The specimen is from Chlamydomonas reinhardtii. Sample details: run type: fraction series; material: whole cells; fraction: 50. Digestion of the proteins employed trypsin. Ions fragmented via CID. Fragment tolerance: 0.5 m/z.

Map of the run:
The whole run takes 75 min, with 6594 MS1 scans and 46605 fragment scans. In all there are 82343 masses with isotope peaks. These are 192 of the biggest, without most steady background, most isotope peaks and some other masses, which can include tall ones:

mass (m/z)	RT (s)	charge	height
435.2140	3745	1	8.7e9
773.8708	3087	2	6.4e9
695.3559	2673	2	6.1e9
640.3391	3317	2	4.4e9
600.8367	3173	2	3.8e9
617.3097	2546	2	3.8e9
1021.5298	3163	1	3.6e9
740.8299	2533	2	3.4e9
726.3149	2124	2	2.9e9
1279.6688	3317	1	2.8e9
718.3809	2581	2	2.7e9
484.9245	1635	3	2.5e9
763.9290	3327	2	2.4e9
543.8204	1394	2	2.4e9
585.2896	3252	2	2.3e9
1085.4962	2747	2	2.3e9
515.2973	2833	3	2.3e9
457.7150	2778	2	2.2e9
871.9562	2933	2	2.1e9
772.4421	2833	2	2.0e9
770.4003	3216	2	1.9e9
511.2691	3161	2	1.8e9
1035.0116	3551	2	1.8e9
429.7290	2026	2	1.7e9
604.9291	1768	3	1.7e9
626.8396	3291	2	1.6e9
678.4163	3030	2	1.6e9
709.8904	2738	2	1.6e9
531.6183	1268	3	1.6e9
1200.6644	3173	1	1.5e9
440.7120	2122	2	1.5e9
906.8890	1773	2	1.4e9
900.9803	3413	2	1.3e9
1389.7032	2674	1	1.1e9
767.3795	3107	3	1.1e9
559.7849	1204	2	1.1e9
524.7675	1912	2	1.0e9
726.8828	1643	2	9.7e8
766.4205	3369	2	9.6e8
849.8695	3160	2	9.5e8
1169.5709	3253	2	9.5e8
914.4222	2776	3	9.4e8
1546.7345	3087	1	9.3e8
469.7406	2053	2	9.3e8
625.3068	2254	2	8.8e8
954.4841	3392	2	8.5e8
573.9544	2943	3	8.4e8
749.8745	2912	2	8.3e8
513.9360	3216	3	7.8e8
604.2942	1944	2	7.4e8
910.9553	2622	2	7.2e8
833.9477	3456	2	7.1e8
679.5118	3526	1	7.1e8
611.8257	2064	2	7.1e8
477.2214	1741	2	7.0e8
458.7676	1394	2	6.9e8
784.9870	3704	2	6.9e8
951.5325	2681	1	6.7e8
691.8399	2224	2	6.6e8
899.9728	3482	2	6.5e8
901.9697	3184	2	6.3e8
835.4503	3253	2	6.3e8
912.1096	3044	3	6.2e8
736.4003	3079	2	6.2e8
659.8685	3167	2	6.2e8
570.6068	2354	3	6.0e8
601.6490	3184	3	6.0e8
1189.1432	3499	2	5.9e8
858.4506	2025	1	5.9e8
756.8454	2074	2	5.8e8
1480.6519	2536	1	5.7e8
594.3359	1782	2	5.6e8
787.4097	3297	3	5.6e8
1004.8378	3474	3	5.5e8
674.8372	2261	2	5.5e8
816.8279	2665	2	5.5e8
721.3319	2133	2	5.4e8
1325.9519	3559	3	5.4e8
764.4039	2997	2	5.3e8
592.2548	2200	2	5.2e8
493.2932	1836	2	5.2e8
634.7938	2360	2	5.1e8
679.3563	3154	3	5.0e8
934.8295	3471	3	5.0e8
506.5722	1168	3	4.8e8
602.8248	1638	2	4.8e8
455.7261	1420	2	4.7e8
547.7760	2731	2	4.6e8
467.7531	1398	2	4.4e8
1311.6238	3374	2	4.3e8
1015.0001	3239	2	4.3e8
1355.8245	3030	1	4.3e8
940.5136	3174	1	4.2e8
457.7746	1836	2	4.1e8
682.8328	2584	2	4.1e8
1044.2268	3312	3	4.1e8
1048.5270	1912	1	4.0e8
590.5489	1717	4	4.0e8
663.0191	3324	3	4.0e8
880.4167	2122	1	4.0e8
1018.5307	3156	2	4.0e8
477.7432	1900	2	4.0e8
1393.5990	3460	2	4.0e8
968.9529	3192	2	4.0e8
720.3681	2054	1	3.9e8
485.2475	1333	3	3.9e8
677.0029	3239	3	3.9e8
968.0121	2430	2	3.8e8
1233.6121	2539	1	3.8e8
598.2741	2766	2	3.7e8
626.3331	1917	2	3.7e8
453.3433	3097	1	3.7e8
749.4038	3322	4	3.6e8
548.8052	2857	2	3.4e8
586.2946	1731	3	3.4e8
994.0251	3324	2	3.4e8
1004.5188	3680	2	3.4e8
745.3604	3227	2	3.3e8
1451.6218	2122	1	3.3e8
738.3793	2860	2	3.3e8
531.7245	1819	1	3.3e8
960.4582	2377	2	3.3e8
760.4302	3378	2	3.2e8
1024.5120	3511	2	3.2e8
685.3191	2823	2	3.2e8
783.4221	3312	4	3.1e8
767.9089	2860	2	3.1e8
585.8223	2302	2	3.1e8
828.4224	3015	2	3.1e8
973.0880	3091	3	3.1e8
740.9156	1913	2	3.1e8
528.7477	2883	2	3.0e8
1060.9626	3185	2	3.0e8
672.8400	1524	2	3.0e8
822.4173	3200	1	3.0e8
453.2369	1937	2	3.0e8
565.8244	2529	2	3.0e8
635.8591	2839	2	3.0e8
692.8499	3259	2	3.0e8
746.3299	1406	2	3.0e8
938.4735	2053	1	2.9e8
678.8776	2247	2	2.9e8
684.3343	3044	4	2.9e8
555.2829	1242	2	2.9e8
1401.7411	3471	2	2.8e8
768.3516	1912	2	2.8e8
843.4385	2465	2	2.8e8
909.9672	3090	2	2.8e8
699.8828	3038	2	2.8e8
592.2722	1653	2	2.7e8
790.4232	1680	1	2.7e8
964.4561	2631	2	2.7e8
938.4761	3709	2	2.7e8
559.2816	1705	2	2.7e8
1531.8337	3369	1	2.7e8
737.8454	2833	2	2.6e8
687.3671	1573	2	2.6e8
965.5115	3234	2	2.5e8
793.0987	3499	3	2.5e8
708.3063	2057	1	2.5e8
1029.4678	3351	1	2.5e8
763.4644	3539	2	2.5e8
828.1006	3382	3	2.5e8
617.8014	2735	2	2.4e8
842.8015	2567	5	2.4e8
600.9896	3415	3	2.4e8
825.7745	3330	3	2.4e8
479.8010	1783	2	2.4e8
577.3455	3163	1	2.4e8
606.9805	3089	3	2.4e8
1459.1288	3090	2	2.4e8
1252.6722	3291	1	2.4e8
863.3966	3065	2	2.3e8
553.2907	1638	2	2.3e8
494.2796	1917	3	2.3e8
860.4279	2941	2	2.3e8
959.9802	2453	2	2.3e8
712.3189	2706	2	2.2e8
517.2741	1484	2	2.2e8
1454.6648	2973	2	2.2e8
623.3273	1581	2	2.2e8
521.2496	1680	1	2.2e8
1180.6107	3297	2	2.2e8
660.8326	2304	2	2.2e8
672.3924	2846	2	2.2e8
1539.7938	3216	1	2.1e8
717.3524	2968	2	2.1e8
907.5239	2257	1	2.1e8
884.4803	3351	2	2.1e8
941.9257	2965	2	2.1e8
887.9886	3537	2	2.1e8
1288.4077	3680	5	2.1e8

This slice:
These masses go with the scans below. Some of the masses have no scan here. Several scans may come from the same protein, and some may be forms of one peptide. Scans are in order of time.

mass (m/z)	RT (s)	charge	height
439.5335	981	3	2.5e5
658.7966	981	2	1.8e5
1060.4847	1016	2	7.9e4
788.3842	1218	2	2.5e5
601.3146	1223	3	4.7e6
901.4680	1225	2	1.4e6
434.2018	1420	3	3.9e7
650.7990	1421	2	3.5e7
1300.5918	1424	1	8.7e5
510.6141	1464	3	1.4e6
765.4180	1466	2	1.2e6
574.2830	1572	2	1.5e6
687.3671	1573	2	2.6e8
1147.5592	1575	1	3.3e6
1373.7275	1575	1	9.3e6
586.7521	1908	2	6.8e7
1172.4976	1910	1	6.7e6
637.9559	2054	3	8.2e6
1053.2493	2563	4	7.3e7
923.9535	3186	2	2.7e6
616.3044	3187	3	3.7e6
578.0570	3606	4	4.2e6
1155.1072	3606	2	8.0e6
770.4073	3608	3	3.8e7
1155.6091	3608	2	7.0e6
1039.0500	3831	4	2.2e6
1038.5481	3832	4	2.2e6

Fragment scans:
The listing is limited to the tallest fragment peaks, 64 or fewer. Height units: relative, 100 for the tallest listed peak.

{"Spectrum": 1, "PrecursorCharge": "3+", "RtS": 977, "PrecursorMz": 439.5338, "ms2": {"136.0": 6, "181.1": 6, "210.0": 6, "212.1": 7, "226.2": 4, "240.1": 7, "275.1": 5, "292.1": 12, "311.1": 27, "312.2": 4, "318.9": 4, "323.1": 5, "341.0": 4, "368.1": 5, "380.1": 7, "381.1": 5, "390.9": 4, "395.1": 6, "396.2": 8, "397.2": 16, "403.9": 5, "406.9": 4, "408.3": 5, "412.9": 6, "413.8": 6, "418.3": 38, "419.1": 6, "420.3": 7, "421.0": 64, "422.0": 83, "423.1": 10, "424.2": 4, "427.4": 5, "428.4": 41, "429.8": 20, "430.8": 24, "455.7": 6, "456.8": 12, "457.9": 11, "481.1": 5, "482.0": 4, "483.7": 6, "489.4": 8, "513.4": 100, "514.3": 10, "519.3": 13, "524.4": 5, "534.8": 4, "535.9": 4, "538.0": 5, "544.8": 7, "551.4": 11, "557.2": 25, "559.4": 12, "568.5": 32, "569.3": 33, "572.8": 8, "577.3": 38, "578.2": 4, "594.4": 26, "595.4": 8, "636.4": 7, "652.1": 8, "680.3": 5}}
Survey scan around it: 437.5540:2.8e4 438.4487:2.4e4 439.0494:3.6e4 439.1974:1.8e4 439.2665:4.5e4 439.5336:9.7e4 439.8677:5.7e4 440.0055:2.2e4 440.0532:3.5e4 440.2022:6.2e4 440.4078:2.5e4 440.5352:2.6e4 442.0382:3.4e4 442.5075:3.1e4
Candidates:
1. YQDMVEEM(ox)KK - 98%
Fragment ions: 513.4 = y8++; 422.0 = y3; 577.3 = y9++; 292.1 = b2; 551.4 = y4; 423.1 = y3 isotope; 455.7 = y7++; 680.3 = y5

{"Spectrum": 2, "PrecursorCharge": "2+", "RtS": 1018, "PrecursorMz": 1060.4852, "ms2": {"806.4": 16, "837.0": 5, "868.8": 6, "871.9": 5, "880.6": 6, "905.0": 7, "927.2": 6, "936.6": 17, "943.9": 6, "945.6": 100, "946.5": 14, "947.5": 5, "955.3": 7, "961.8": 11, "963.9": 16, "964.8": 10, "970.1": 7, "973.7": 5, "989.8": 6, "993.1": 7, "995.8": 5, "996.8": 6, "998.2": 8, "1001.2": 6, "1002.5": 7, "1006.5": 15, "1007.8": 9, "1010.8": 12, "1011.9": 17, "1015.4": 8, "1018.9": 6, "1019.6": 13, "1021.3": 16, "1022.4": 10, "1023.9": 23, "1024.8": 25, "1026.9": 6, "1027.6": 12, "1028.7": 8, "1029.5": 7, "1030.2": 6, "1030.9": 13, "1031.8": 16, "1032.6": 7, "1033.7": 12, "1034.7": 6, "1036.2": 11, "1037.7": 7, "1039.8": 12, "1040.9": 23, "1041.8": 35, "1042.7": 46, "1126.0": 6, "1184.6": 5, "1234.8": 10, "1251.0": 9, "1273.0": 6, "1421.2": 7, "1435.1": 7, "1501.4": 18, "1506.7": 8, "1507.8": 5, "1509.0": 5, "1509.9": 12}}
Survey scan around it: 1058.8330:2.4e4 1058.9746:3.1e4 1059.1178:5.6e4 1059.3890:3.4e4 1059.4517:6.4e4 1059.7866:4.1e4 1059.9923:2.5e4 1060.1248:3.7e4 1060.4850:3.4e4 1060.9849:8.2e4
Candidates:
1. ETPGTGAGGGTSQGGVGGASSSGQR - 90%
Fragment ions: 945.6 = y23++; 806.4 = y9; 1019.6 = y12; 1506.7 = y18; 955.3 = b12-H2O; 1002.5 = y12-NH3; 1507.8 = y18 isotope

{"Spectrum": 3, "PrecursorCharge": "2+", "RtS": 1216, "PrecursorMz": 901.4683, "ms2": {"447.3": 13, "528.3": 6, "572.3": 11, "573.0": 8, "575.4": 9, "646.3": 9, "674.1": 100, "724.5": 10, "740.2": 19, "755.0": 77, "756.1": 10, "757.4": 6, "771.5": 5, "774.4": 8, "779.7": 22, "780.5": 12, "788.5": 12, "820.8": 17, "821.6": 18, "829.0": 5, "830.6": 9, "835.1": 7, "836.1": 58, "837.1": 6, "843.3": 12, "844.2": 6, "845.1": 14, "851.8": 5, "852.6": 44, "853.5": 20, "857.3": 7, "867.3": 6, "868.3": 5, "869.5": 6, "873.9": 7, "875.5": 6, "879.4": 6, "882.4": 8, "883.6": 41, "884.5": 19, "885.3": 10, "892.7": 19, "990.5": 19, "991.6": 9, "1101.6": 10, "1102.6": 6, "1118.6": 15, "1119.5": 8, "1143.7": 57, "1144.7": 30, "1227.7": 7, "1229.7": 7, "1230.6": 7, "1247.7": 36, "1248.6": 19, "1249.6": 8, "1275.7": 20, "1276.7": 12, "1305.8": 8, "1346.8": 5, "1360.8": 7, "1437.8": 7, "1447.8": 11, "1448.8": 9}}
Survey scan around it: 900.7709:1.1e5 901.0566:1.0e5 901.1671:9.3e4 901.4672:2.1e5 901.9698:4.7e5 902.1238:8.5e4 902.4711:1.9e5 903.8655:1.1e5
Candidates:
1. ILQSIEQSEQAKGNEK - 99%
Fragment ions: 836.1 = y15-H2O++; 1247.7 = y11; 1248.6 = y11 isotope; 990.5 = y9; 892.7 = p-H2O++; 1118.6 = y10; 845.1 = y15++; 447.3 = y4; 788.5 = y14++; 1447.8 = y13; 724.5 = y13++; 1101.6 = y10-NH3; 1448.8 = y13 isotope; 575.4 = y5; 991.6 = y9 isotope; 646.3 = y6; 882.4 = b8-NH3; 774.4 = y7; 1119.5 = y10 isotope; 1230.6 = y11-NH3; 1360.8 = y12; 1229.7 = y11-H2O; 1227.7 = b11; 1102.6 = y10-NH3 isotope; 757.4 = y7-NH3

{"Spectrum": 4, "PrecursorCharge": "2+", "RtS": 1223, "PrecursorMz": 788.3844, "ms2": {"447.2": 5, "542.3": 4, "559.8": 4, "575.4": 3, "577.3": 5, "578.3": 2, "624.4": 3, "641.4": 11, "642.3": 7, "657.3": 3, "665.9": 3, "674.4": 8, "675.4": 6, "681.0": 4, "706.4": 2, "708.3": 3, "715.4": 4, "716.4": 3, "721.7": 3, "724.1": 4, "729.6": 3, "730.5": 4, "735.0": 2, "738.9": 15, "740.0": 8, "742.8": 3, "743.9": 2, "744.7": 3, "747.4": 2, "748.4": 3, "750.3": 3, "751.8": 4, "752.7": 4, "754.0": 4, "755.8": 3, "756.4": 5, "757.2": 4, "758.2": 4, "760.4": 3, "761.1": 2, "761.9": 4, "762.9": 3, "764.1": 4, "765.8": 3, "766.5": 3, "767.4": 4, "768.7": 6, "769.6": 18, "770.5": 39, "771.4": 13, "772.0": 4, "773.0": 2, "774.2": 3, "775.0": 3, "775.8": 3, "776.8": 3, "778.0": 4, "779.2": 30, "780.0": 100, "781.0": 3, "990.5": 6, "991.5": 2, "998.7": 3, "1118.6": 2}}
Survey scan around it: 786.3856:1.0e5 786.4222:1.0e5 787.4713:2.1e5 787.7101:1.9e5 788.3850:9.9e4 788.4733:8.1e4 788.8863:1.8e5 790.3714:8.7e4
Compared with scan 3, the neutral mass is about 226.17 Da lighter. Shared peaks include scan 3's y4, y5, y9 and y10.
Candidates:
1. QSIEQSEQAKGNEK - 99%
Fragment ions: 779.2 = p-H2O++; 990.5 = y9; 447.2 = y4; 756.4 = y7-H2O; 575.4 = y5; 991.5 = y9 isotope; 1118.6 = y10

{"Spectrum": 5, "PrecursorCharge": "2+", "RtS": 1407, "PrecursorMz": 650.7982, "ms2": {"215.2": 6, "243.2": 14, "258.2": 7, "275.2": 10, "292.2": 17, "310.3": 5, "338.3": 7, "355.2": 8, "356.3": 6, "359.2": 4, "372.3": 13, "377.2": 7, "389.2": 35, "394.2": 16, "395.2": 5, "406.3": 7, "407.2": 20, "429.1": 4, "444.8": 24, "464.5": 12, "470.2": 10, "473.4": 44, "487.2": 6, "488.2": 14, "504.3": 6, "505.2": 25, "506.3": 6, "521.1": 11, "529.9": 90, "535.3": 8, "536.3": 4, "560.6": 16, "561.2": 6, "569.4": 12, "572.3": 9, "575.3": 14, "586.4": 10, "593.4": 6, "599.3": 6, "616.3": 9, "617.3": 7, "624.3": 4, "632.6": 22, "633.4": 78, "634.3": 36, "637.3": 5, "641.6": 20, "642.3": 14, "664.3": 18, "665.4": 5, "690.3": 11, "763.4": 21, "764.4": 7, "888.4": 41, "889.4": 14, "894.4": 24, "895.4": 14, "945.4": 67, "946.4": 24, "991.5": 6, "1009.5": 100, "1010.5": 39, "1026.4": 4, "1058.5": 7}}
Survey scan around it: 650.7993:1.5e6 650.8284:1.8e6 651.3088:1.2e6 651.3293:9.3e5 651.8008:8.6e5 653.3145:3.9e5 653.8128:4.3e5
Against scan 1, the neutral mass is about 16.00 Da lighter. The peaks in common include scan 1's b2. Shifted by that mass, divided by the ion's charge: scan 1's y3 to 406.3, y4 to 535.3, y5 to 664.3, y8++ to 505.2, y9++ to 569.4.
Candidates:
1. YQDMVEEMKK - 99%
Fragment ions: 1009.5 = y8; 1010.5 = y8 isotope; 389.2 = b3-H2O or y3-NH3; 505.2 = y8++; 894.4 = y7; 763.4 = y6; 407.2 = b3; 664.3 = y5; 292.2 = b2; 895.4 = b7; 569.4 = y9++; 275.2 = y2; 535.3 = y4; 406.3 = y3; 258.2 = y2-NH3; 764.4 = y6 isotope; 991.5 = y8-H2O; 637.3 = b5; 665.4 = y5 isotope; 1026.4 = b8

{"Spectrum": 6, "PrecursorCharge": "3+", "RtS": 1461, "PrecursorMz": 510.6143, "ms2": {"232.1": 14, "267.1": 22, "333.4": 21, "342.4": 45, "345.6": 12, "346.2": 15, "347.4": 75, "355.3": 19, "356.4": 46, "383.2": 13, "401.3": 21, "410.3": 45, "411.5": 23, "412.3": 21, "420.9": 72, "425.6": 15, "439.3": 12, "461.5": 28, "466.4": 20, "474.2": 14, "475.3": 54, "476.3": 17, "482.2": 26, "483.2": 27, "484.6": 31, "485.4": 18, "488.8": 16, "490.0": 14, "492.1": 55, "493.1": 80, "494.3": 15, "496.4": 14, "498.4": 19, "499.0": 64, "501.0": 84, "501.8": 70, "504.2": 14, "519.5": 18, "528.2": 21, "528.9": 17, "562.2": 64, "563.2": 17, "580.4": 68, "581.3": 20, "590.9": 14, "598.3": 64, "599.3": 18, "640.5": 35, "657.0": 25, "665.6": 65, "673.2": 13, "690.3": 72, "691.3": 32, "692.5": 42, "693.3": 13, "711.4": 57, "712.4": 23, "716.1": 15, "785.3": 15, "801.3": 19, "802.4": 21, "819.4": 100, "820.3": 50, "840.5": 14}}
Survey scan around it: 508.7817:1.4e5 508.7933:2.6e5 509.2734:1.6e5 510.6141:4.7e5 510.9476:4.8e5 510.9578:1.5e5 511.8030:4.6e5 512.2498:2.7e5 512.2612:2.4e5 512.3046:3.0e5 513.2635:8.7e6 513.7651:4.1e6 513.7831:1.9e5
Candidates:
1. RILQSIEQSEQAK - 99%
Fragment ions: 819.4 = y7; 420.9 = b7++; 690.3 = y6; 562.2 = y5; 598.3 = b5; 711.4 = b6; 475.3 = y4; 820.3 = y7 isotope; 356.4 = b6++; 410.3 = y7++; 692.5 = b12++; 691.3 = y6 isotope; 657.0 = b11++; 712.4 = b6 isotope; 528.2 = b9++; 802.4 = y7-NH3; 355.3 = a3; 599.3 = b5 isotope; 476.3 = y4 isotope; 563.2 = y5 isotope; 346.2 = y3; 840.5 = b7; 383.2 = b3; 345.6 = y6++

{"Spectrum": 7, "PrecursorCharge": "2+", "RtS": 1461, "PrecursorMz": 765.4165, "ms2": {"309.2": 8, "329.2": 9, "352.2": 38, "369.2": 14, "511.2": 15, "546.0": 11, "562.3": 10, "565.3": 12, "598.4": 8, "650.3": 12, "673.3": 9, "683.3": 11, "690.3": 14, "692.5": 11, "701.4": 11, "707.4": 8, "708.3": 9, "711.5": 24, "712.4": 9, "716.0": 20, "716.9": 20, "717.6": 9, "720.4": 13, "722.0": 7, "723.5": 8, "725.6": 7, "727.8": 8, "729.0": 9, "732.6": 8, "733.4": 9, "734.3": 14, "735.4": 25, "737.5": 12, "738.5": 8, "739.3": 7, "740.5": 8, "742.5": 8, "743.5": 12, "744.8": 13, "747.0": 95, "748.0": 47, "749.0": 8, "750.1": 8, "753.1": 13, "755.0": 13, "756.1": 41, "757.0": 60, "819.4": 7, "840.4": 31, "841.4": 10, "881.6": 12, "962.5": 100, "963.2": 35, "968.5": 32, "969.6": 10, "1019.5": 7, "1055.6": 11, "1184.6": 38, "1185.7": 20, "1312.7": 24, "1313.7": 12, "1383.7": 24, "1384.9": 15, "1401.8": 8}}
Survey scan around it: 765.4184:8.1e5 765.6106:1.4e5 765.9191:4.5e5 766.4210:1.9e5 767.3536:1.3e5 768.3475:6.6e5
The same neutral mass as scan 6, in a different charge state and at about the same time. Shared peaks include that scan's b5, b6, b7, b12++, y5, y6 and y7.
Candidates:
1. RILQSIEQSEQAK - 99%
Fragment ions: 756.1 = p-H2O++; 1184.6 = b10; 968.5 = b8; 840.4 = b7; 1312.7 = b11; 711.5 = b6; 1383.7 = b12; 1185.7 = b10 isotope; 511.2 = b4; 1384.9 = b12 isotope; 690.3 = y6; 1313.7 = b11 isotope; 1055.6 = b9; 692.5 = b12++; 969.6 = b8 isotope; 562.3 = y5; 841.4 = b7 isotope; 673.3 = y6-NH3; 329.2 = y3-NH3; 712.4 = b6 isotope; 598.4 = b5; 819.4 = y7; 1019.5 = y9

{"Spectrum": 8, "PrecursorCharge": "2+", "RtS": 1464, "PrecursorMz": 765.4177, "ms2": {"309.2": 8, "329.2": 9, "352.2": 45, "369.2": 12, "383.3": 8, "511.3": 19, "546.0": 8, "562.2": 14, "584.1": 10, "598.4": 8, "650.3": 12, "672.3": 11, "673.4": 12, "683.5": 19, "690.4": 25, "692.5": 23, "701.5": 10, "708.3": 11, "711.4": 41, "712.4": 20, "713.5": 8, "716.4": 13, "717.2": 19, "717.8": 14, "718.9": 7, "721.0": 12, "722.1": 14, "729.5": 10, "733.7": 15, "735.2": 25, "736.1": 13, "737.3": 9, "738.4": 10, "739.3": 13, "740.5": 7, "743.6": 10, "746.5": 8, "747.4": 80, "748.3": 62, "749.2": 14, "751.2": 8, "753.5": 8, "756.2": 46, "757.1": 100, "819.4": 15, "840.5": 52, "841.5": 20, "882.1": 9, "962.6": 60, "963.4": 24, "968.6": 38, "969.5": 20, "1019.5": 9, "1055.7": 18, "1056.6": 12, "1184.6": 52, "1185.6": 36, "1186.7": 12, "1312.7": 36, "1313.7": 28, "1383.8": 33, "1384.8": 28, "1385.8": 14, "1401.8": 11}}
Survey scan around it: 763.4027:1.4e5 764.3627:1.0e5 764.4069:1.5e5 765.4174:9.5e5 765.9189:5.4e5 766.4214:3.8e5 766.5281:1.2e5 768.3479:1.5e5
Same neutral mass as scan 6, in a different charge state and at about the same time. Recurring here: scan 6's b3, b5, b6, b7, b12++, y5, y6 and y7.
Candidates:
1. RILQSIEQSEQAK - 99%
Fragment ions: 1184.6 = b10; 840.5 = b7; 756.2 = p-H2O++; 711.4 = b6; 968.6 = b8; 1312.7 = b11; 1185.6 = b10 isotope; 1383.8 = b12; 1313.7 = b11 isotope; 1384.8 = b12 isotope; 690.4 = y6; 692.5 = b12++; 969.5 = b8 isotope; 712.4 = b6 isotope; 841.5 = b7 isotope; 511.3 = b4; 1055.7 = b9; 819.4 = y7; 562.2 = y5; 673.4 = y6-NH3; 1056.6 = b9 isotope; 672.3 = y6-H2O; 329.2 = y3-NH3; 1019.5 = y9; 598.4 = b5; 383.3 = b3

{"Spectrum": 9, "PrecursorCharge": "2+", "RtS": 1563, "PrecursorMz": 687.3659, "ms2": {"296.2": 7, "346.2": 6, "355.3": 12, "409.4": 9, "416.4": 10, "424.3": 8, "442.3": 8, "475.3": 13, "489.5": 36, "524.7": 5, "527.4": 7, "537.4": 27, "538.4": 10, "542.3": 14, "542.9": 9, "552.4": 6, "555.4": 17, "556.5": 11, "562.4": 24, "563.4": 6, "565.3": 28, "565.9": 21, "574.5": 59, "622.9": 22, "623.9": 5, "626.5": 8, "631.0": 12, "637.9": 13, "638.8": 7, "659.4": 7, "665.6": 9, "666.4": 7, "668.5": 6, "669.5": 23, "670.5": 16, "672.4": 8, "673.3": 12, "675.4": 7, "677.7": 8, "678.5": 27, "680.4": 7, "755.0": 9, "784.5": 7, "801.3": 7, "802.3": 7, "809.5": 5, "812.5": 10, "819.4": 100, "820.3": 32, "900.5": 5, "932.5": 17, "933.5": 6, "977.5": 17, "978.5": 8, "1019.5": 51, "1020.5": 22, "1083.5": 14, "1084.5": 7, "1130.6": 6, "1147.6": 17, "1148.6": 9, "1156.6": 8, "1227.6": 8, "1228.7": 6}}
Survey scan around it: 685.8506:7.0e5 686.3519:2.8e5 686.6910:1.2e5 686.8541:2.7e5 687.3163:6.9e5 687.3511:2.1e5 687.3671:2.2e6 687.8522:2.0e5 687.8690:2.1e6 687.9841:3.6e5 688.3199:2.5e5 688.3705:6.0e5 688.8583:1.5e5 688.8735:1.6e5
Compared with scan 7, the neutral mass is about 156.10 Da lighter. Recurring here: that scan's y5, y7 and y9. Moved by the same mass: scan 7's b4 to 355.3 (b3 here), b5 to 442.3 (b4 here), b6 to 555.4 (b5 here), b8 to 812.5 (b7 here), b11 to 1156.6 (b10 here).
Candidates:
1. ILQSIEQSEQAK - 99%
Fragment ions: 819.4 = y7; 574.5 = y10++; 1019.5 = y9; 820.3 = y7 isotope; 678.5 = p-H2O++; 537.4 = b5-H2O; 562.4 = y5; 1020.5 = y9 isotope; 932.5 = y8; 555.4 = b5; 1147.6 = y10; 475.3 = y4; 631.0 = y11++; 673.3 = y6-NH3; 355.3 = b3; 812.5 = b7; 1148.6 = y10 isotope; 424.3 = b4-H2O; 1156.6 = b10; 672.4 = y6-H2O; 442.3 = b4; 1227.6 = b11; 784.5 = a7; 527.4 = a5; 933.5 = y8 isotope; 1228.7 = b11 isotope; 1130.6 = y10-NH3; 346.2 = y3; 563.4 = y5 isotope

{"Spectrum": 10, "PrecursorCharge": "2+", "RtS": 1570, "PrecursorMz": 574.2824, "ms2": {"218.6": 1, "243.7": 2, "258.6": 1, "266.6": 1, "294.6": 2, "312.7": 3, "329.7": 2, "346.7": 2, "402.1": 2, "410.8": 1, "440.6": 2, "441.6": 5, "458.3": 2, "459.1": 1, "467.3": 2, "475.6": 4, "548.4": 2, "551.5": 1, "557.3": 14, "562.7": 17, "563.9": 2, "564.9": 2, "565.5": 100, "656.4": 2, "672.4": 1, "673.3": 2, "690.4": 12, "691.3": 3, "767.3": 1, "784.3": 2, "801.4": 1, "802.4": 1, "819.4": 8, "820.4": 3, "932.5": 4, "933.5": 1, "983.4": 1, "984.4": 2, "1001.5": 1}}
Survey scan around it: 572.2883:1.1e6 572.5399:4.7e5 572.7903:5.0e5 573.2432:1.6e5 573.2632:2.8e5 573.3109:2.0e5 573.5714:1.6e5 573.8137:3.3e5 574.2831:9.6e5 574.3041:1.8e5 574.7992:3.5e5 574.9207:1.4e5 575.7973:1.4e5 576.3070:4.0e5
Candidates:
1. QSIEQSEQAK - 99%
Fragment ions: 565.5 = p-H2O++; 690.4 = y6; 819.4 = y7; 932.5 = y8; 691.3 = y6 isotope; 820.4 = y7 isotope; 656.4 = b6-NH3; 984.4 = b9-NH3; 933.5 = y8 isotope

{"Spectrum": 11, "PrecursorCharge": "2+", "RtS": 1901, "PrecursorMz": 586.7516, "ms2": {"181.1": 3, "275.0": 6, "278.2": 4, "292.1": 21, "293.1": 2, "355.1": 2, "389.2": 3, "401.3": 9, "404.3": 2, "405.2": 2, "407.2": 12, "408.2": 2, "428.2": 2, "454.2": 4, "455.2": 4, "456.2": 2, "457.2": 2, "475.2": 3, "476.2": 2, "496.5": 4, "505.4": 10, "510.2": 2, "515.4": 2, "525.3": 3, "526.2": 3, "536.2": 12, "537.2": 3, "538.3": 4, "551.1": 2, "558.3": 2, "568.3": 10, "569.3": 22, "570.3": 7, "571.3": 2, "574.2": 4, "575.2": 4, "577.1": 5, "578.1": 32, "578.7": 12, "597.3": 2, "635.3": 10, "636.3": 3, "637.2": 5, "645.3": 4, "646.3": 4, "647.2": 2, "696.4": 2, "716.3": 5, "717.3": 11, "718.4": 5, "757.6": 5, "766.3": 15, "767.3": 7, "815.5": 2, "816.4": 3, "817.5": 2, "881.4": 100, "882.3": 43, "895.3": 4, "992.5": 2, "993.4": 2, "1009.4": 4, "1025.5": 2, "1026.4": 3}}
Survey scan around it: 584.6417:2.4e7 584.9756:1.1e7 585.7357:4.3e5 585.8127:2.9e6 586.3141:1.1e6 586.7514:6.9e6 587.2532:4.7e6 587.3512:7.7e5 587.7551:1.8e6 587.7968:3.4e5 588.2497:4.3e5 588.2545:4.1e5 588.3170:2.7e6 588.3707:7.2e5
Against scan 5, the neutral mass is about 128.09 Da lighter. The peaks in common include that scan's b2, b5, b7 and b8. Shifted by that mass, divided by the ion's charge: scan 5's y3 to 278.2 (y2 here), y5 to 536.2 (y4 here), y6 to 635.3 (y5 here), y8 to 881.4 (y7 here), y9++ to 505.4 (y8++ here).
Candidates:
1. YQDMVEEMK - 99%
Fragment ions: 881.4 = y7; 882.3 = y7 isotope; 578.1 = p-H2O++; 292.1 = b2; 766.3 = y6 or b6; 578.7 = p-NH3++; 536.2 = y4; 407.2 = b3 or y3; 635.3 = y5; 505.4 = y8++; 275.0 = b2-NH3; 637.2 = b5; 278.2 = y2; 895.3 = b7; 1009.4 = y8; 538.3 = b4; 636.3 = y5 isotope; 537.2 = y4 isotope; 1026.4 = b8; 992.5 = y8-NH3; 510.2 = a4

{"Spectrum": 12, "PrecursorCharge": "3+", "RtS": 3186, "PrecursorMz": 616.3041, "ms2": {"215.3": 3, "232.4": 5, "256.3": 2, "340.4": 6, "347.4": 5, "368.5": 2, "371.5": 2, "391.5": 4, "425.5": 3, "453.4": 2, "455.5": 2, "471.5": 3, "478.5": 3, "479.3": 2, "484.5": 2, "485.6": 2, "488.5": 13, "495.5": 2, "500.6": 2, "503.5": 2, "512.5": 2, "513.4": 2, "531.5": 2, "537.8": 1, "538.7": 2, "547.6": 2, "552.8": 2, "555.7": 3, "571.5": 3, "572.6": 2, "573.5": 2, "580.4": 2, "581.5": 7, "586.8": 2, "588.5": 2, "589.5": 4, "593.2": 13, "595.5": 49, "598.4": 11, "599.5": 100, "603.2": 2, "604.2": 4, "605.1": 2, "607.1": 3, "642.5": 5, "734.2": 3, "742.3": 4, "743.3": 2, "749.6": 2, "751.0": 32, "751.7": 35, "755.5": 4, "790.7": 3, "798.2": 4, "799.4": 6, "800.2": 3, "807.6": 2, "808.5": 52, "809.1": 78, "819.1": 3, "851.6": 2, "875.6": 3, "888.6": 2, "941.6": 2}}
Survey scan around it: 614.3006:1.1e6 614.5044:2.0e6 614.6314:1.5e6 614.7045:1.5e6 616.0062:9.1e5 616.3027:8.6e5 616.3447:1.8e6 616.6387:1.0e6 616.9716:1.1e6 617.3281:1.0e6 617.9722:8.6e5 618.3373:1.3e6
Candidates:
1. AC(cam)DPADLYSVLSALHSK - 99%
Fragment ions: 808.5 = y15++; 751.0 = y14++; 488.5 = b9-H2O++; 347.4 = b3; 642.5 = y6; 232.4 = b2; 755.5 = y7; 471.5 = y9++; 555.7 = y5; 941.6 = y9; 807.6 = b15++

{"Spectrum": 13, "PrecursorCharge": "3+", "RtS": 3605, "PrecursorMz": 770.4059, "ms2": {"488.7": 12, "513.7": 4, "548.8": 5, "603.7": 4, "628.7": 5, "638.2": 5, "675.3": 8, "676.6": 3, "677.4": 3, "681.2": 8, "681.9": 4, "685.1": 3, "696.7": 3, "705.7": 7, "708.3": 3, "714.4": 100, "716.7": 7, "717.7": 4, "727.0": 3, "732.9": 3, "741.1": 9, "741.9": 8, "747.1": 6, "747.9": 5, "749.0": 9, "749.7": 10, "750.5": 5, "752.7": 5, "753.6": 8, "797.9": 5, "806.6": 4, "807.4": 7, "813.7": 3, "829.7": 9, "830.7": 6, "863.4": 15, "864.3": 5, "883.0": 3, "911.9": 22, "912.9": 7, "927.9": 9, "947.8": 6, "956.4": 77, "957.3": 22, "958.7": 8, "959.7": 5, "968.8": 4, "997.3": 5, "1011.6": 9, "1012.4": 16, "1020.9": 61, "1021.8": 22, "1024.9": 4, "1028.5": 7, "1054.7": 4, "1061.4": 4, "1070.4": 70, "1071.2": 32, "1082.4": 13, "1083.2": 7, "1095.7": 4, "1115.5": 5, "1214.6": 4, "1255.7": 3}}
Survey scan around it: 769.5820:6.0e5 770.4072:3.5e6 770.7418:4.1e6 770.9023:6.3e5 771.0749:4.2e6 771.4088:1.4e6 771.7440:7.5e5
Candidates:
1. AVVEGELDKIC(cam)HEILDLLDK - 99%
Fragment ions: 956.4 = y16++; 1070.4 = y18++; 1020.9 = y17++; 911.9 = b16++; 863.4 = y14++; 1082.4 = b19++; 829.7 = y7; 927.9 = y15++; 741.1 = b13++; 749.0 = y12++; 958.7 = y8; 681.2 = y17+++; 716.7 = y6; 830.7 = y7 isotope; 628.7 = y10++; 959.7 = y8 isotope; 1095.7 = y9; 806.6 = y13++; 1024.9 = b18++; 1054.7 = b10; 717.7 = y6 isotope; 1214.6 = b11; 685.1 = y11++; 813.7 = b8

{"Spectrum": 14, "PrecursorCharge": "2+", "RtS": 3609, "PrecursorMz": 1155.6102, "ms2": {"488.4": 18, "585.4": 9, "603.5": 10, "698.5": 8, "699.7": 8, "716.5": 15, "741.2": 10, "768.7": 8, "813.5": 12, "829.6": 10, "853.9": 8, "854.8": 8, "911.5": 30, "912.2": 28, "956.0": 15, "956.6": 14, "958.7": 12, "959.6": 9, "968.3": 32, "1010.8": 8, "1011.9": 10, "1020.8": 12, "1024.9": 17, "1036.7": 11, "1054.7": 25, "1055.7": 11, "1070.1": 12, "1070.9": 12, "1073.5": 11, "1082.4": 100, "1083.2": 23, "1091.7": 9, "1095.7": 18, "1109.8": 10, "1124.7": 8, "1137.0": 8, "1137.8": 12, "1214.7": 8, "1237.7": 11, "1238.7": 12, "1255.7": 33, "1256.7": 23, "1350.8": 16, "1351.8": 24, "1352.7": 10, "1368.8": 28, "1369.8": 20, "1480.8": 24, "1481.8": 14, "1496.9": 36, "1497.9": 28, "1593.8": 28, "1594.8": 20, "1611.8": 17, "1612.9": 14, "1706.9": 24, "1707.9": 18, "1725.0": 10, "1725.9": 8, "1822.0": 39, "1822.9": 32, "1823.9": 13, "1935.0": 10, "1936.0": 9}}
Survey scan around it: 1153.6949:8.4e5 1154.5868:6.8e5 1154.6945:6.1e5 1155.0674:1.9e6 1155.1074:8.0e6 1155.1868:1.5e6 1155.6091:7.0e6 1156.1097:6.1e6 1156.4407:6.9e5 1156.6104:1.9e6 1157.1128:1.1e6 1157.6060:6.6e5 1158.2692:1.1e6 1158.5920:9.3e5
Candidates:
1. AVVEGELDKIC(cam)HEILDLLDK isolated at M+1 - 99%
Fragment ions: 1082.4 = b19++; 1822.0 = b16; 1496.9 = y12; 1255.7 = y10; 1822.9 = b16 isotope; 968.3 = b17++; 911.5 = b16++; 1368.8 = y11; 1497.9 = y12 isotope; 1593.8 = b14; 1054.7 = b10; 1706.9 = b15; 1351.8 = b12; 1480.8 = b13; 1256.7 = y10 isotope; 1594.8 = b14 isotope; 1369.8 = y11 isotope; 488.4 = y4; 1095.7 = y9; 1024.9 = b18++; 1611.8 = y13; 1350.8 = y11-H2O; 956.0 = y16++; 716.5 = y6; 1612.9 = y13 isotope; 1481.8 = b13 isotope; 958.7 = y8; 1238.7 = y10-NH3; 813.5 = b8; 1070.1 = y18++; 1020.8 = y17++; 1055.7 = b10 isotope; 1237.7 = y10-H2O; 1036.7 = b10-H2O; 829.6 = y7; 741.2 = b13++; 603.5 = y5; 1352.7 = b12 isotope; 1935.0 = b17; 1725.0 = y14; 1936.0 = b17 isotope; 959.6 = y8 isotope; 585.4 = b6; 1725.9 = y14 isotope; 1214.7 = b11; 698.5 = b7 or y6-H2O

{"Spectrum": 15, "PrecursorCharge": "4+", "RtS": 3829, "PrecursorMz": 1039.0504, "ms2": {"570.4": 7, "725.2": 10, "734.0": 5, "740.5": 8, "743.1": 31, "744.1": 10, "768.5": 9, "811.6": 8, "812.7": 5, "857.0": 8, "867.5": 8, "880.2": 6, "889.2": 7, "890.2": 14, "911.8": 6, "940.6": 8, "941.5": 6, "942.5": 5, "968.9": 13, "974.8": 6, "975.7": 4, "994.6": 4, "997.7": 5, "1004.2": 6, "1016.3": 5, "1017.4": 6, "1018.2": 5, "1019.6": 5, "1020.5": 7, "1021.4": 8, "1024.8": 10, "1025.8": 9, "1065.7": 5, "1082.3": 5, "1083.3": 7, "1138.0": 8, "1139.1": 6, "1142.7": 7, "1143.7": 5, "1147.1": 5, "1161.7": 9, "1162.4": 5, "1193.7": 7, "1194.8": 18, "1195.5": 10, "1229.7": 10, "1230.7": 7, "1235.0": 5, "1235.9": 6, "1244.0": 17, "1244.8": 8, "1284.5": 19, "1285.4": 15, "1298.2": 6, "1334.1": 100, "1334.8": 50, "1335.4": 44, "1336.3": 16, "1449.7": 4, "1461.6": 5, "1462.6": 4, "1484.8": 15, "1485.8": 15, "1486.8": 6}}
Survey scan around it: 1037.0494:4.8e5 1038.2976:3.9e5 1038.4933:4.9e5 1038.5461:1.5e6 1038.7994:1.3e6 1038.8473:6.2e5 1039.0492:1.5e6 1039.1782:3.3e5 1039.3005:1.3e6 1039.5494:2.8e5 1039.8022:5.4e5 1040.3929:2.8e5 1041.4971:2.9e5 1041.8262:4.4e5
Candidates:
1. AVVEGELDKIC(cam)HEILDLLDKYLVPSASTTEAAVFYLK isolated at M+3 - 90%
Fragment ions: 1334.1 = b23++; 1334.8 = b12-NH3; 1335.4 = b36+++ or y24++; 743.1 = y14++; 1284.5 = b22++; 1194.8 = b33+++; 1484.8 = y14; 1485.8 = y14 isotope; 1229.7 = y11; 1024.8 = b18++; 1161.7 = b32+++; 811.6 = y7; 940.6 = y8; 740.5 = y6; 1230.7 = y11 isotope; 1142.7 = y10; 570.4 = y4; 1082.3 = b19++; 812.7 = y7 isotope; 1143.7 = y10 isotope; 994.6 = y18++

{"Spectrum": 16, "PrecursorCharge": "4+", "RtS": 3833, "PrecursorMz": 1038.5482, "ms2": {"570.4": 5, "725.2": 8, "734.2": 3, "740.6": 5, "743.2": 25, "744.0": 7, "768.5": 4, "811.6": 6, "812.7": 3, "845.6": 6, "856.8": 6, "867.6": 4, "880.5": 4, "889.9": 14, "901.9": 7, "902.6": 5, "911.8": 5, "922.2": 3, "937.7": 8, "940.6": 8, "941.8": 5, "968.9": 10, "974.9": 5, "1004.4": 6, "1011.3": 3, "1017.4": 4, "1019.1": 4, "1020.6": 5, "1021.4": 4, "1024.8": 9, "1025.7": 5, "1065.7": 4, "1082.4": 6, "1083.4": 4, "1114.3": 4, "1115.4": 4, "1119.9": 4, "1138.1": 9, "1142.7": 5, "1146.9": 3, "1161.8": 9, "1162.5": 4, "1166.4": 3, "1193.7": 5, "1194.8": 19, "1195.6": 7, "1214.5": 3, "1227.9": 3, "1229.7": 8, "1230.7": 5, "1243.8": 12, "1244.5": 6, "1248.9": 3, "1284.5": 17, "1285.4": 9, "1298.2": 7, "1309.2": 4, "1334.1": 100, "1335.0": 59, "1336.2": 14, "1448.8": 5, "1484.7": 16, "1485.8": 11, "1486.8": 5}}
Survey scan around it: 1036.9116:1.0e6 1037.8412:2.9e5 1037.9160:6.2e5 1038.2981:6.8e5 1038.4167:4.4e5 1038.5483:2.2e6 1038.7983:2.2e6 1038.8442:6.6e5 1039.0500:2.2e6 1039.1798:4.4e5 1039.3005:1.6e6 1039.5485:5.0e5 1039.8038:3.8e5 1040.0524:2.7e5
Candidates:
1. AVVEGELDKIC(cam)HEILDLLDKYLVPSASTTEAAVFYLK isolated at M+1 - 99%
Fragment ions: 1334.1 = b23++; 743.2 = y14++; 1194.8 = b33+++; 1284.5 = b22++; 1484.7 = y14; 889.9 = b23+++; 1243.8 = b34+++; 1485.8 = y14 isotope; 1138.1 = b31+++ or b20-NH3++; 1024.8 = b18++; 940.6 = y8; 1229.7 = y11; 811.6 = y7; 941.8 = y8 isotope; 1142.7 = y10; 1230.7 = y11 isotope; 740.6 = y6; 570.4 = y4; 1227.9 = b21++; 812.7 = y7 isotope; 1214.5 = b11

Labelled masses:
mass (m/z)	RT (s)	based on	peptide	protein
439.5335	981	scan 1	YQDMVEEM(ox)KK	erb14
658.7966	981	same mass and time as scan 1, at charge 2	YQDMVEEM(ox)KK	erb14
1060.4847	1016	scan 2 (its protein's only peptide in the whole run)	ETPGTGAGGGTSQGGVGGASSSGQR	RRM domain-containing protein (A0A2K3E3P0) (rests on one peptide)
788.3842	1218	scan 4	QSIEQSEQAKGNEK	erb14
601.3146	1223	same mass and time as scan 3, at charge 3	ILQSIEQSEQAKGNEK	erb14
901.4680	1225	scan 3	ILQSIEQSEQAKGNEK	erb14
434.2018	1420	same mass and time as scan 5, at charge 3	YQDMVEEMKK	erb14
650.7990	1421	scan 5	YQDMVEEMKK	erb14
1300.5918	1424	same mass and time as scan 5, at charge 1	YQDMVEEMKK	erb14
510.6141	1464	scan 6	RILQSIEQSEQAK	erb14
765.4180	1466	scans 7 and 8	RILQSIEQSEQAK	erb14
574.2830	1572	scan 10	QSIEQSEQAK	erb14
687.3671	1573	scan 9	ILQSIEQSEQAK	erb14
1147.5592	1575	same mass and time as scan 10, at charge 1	QSIEQSEQAK	erb14
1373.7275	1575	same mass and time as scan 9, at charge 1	ILQSIEQSEQAK	erb14
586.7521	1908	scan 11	YQDMVEEMK	erb14
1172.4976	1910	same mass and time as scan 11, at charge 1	YQDMVEEMK	erb14
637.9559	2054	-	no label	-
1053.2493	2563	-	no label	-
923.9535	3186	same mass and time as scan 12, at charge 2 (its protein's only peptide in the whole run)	AC(cam)DPADLYSVLSALHSK	tRNA-splicing endonuclease subunit Sen15 domain-containing protein (A8HPJ9) (rests on one peptide)
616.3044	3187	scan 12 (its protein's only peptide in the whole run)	AC(cam)DPADLYSVLSALHSK	tRNA-splicing endonuclease subunit Sen15 domain-containing protein (A8HPJ9) (rests on one peptide)
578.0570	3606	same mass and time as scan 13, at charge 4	AVVEGELDKIC(cam)HEILDLLDK	erb14
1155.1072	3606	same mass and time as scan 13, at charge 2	AVVEGELDKIC(cam)HEILDLLDK	erb14
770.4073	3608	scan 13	AVVEGELDKIC(cam)HEILDLLDK	erb14
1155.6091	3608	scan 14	AVVEGELDKIC(cam)HEILDLLDK isolated at M+1	erb14
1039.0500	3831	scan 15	AVVEGELDKIC(cam)HEILDLLDKYLVPSASTTEAAVFYLK isolated at M+3	erb14
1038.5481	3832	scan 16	AVVEGELDKIC(cam)HEILDLLDKYLVPSASTTEAAVFYLK isolated at M+1	erb14

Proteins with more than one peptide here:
- Scans 1, 3, 4, 5, 6, 7, 8, 9, 10, 11, 13, 14, 15 and 16: 9 peptides of 14-3-3-like protein (erb14, Q7X7A7). These scans cover residues 23-32, 66-82 and 92-128 of its 247 residues.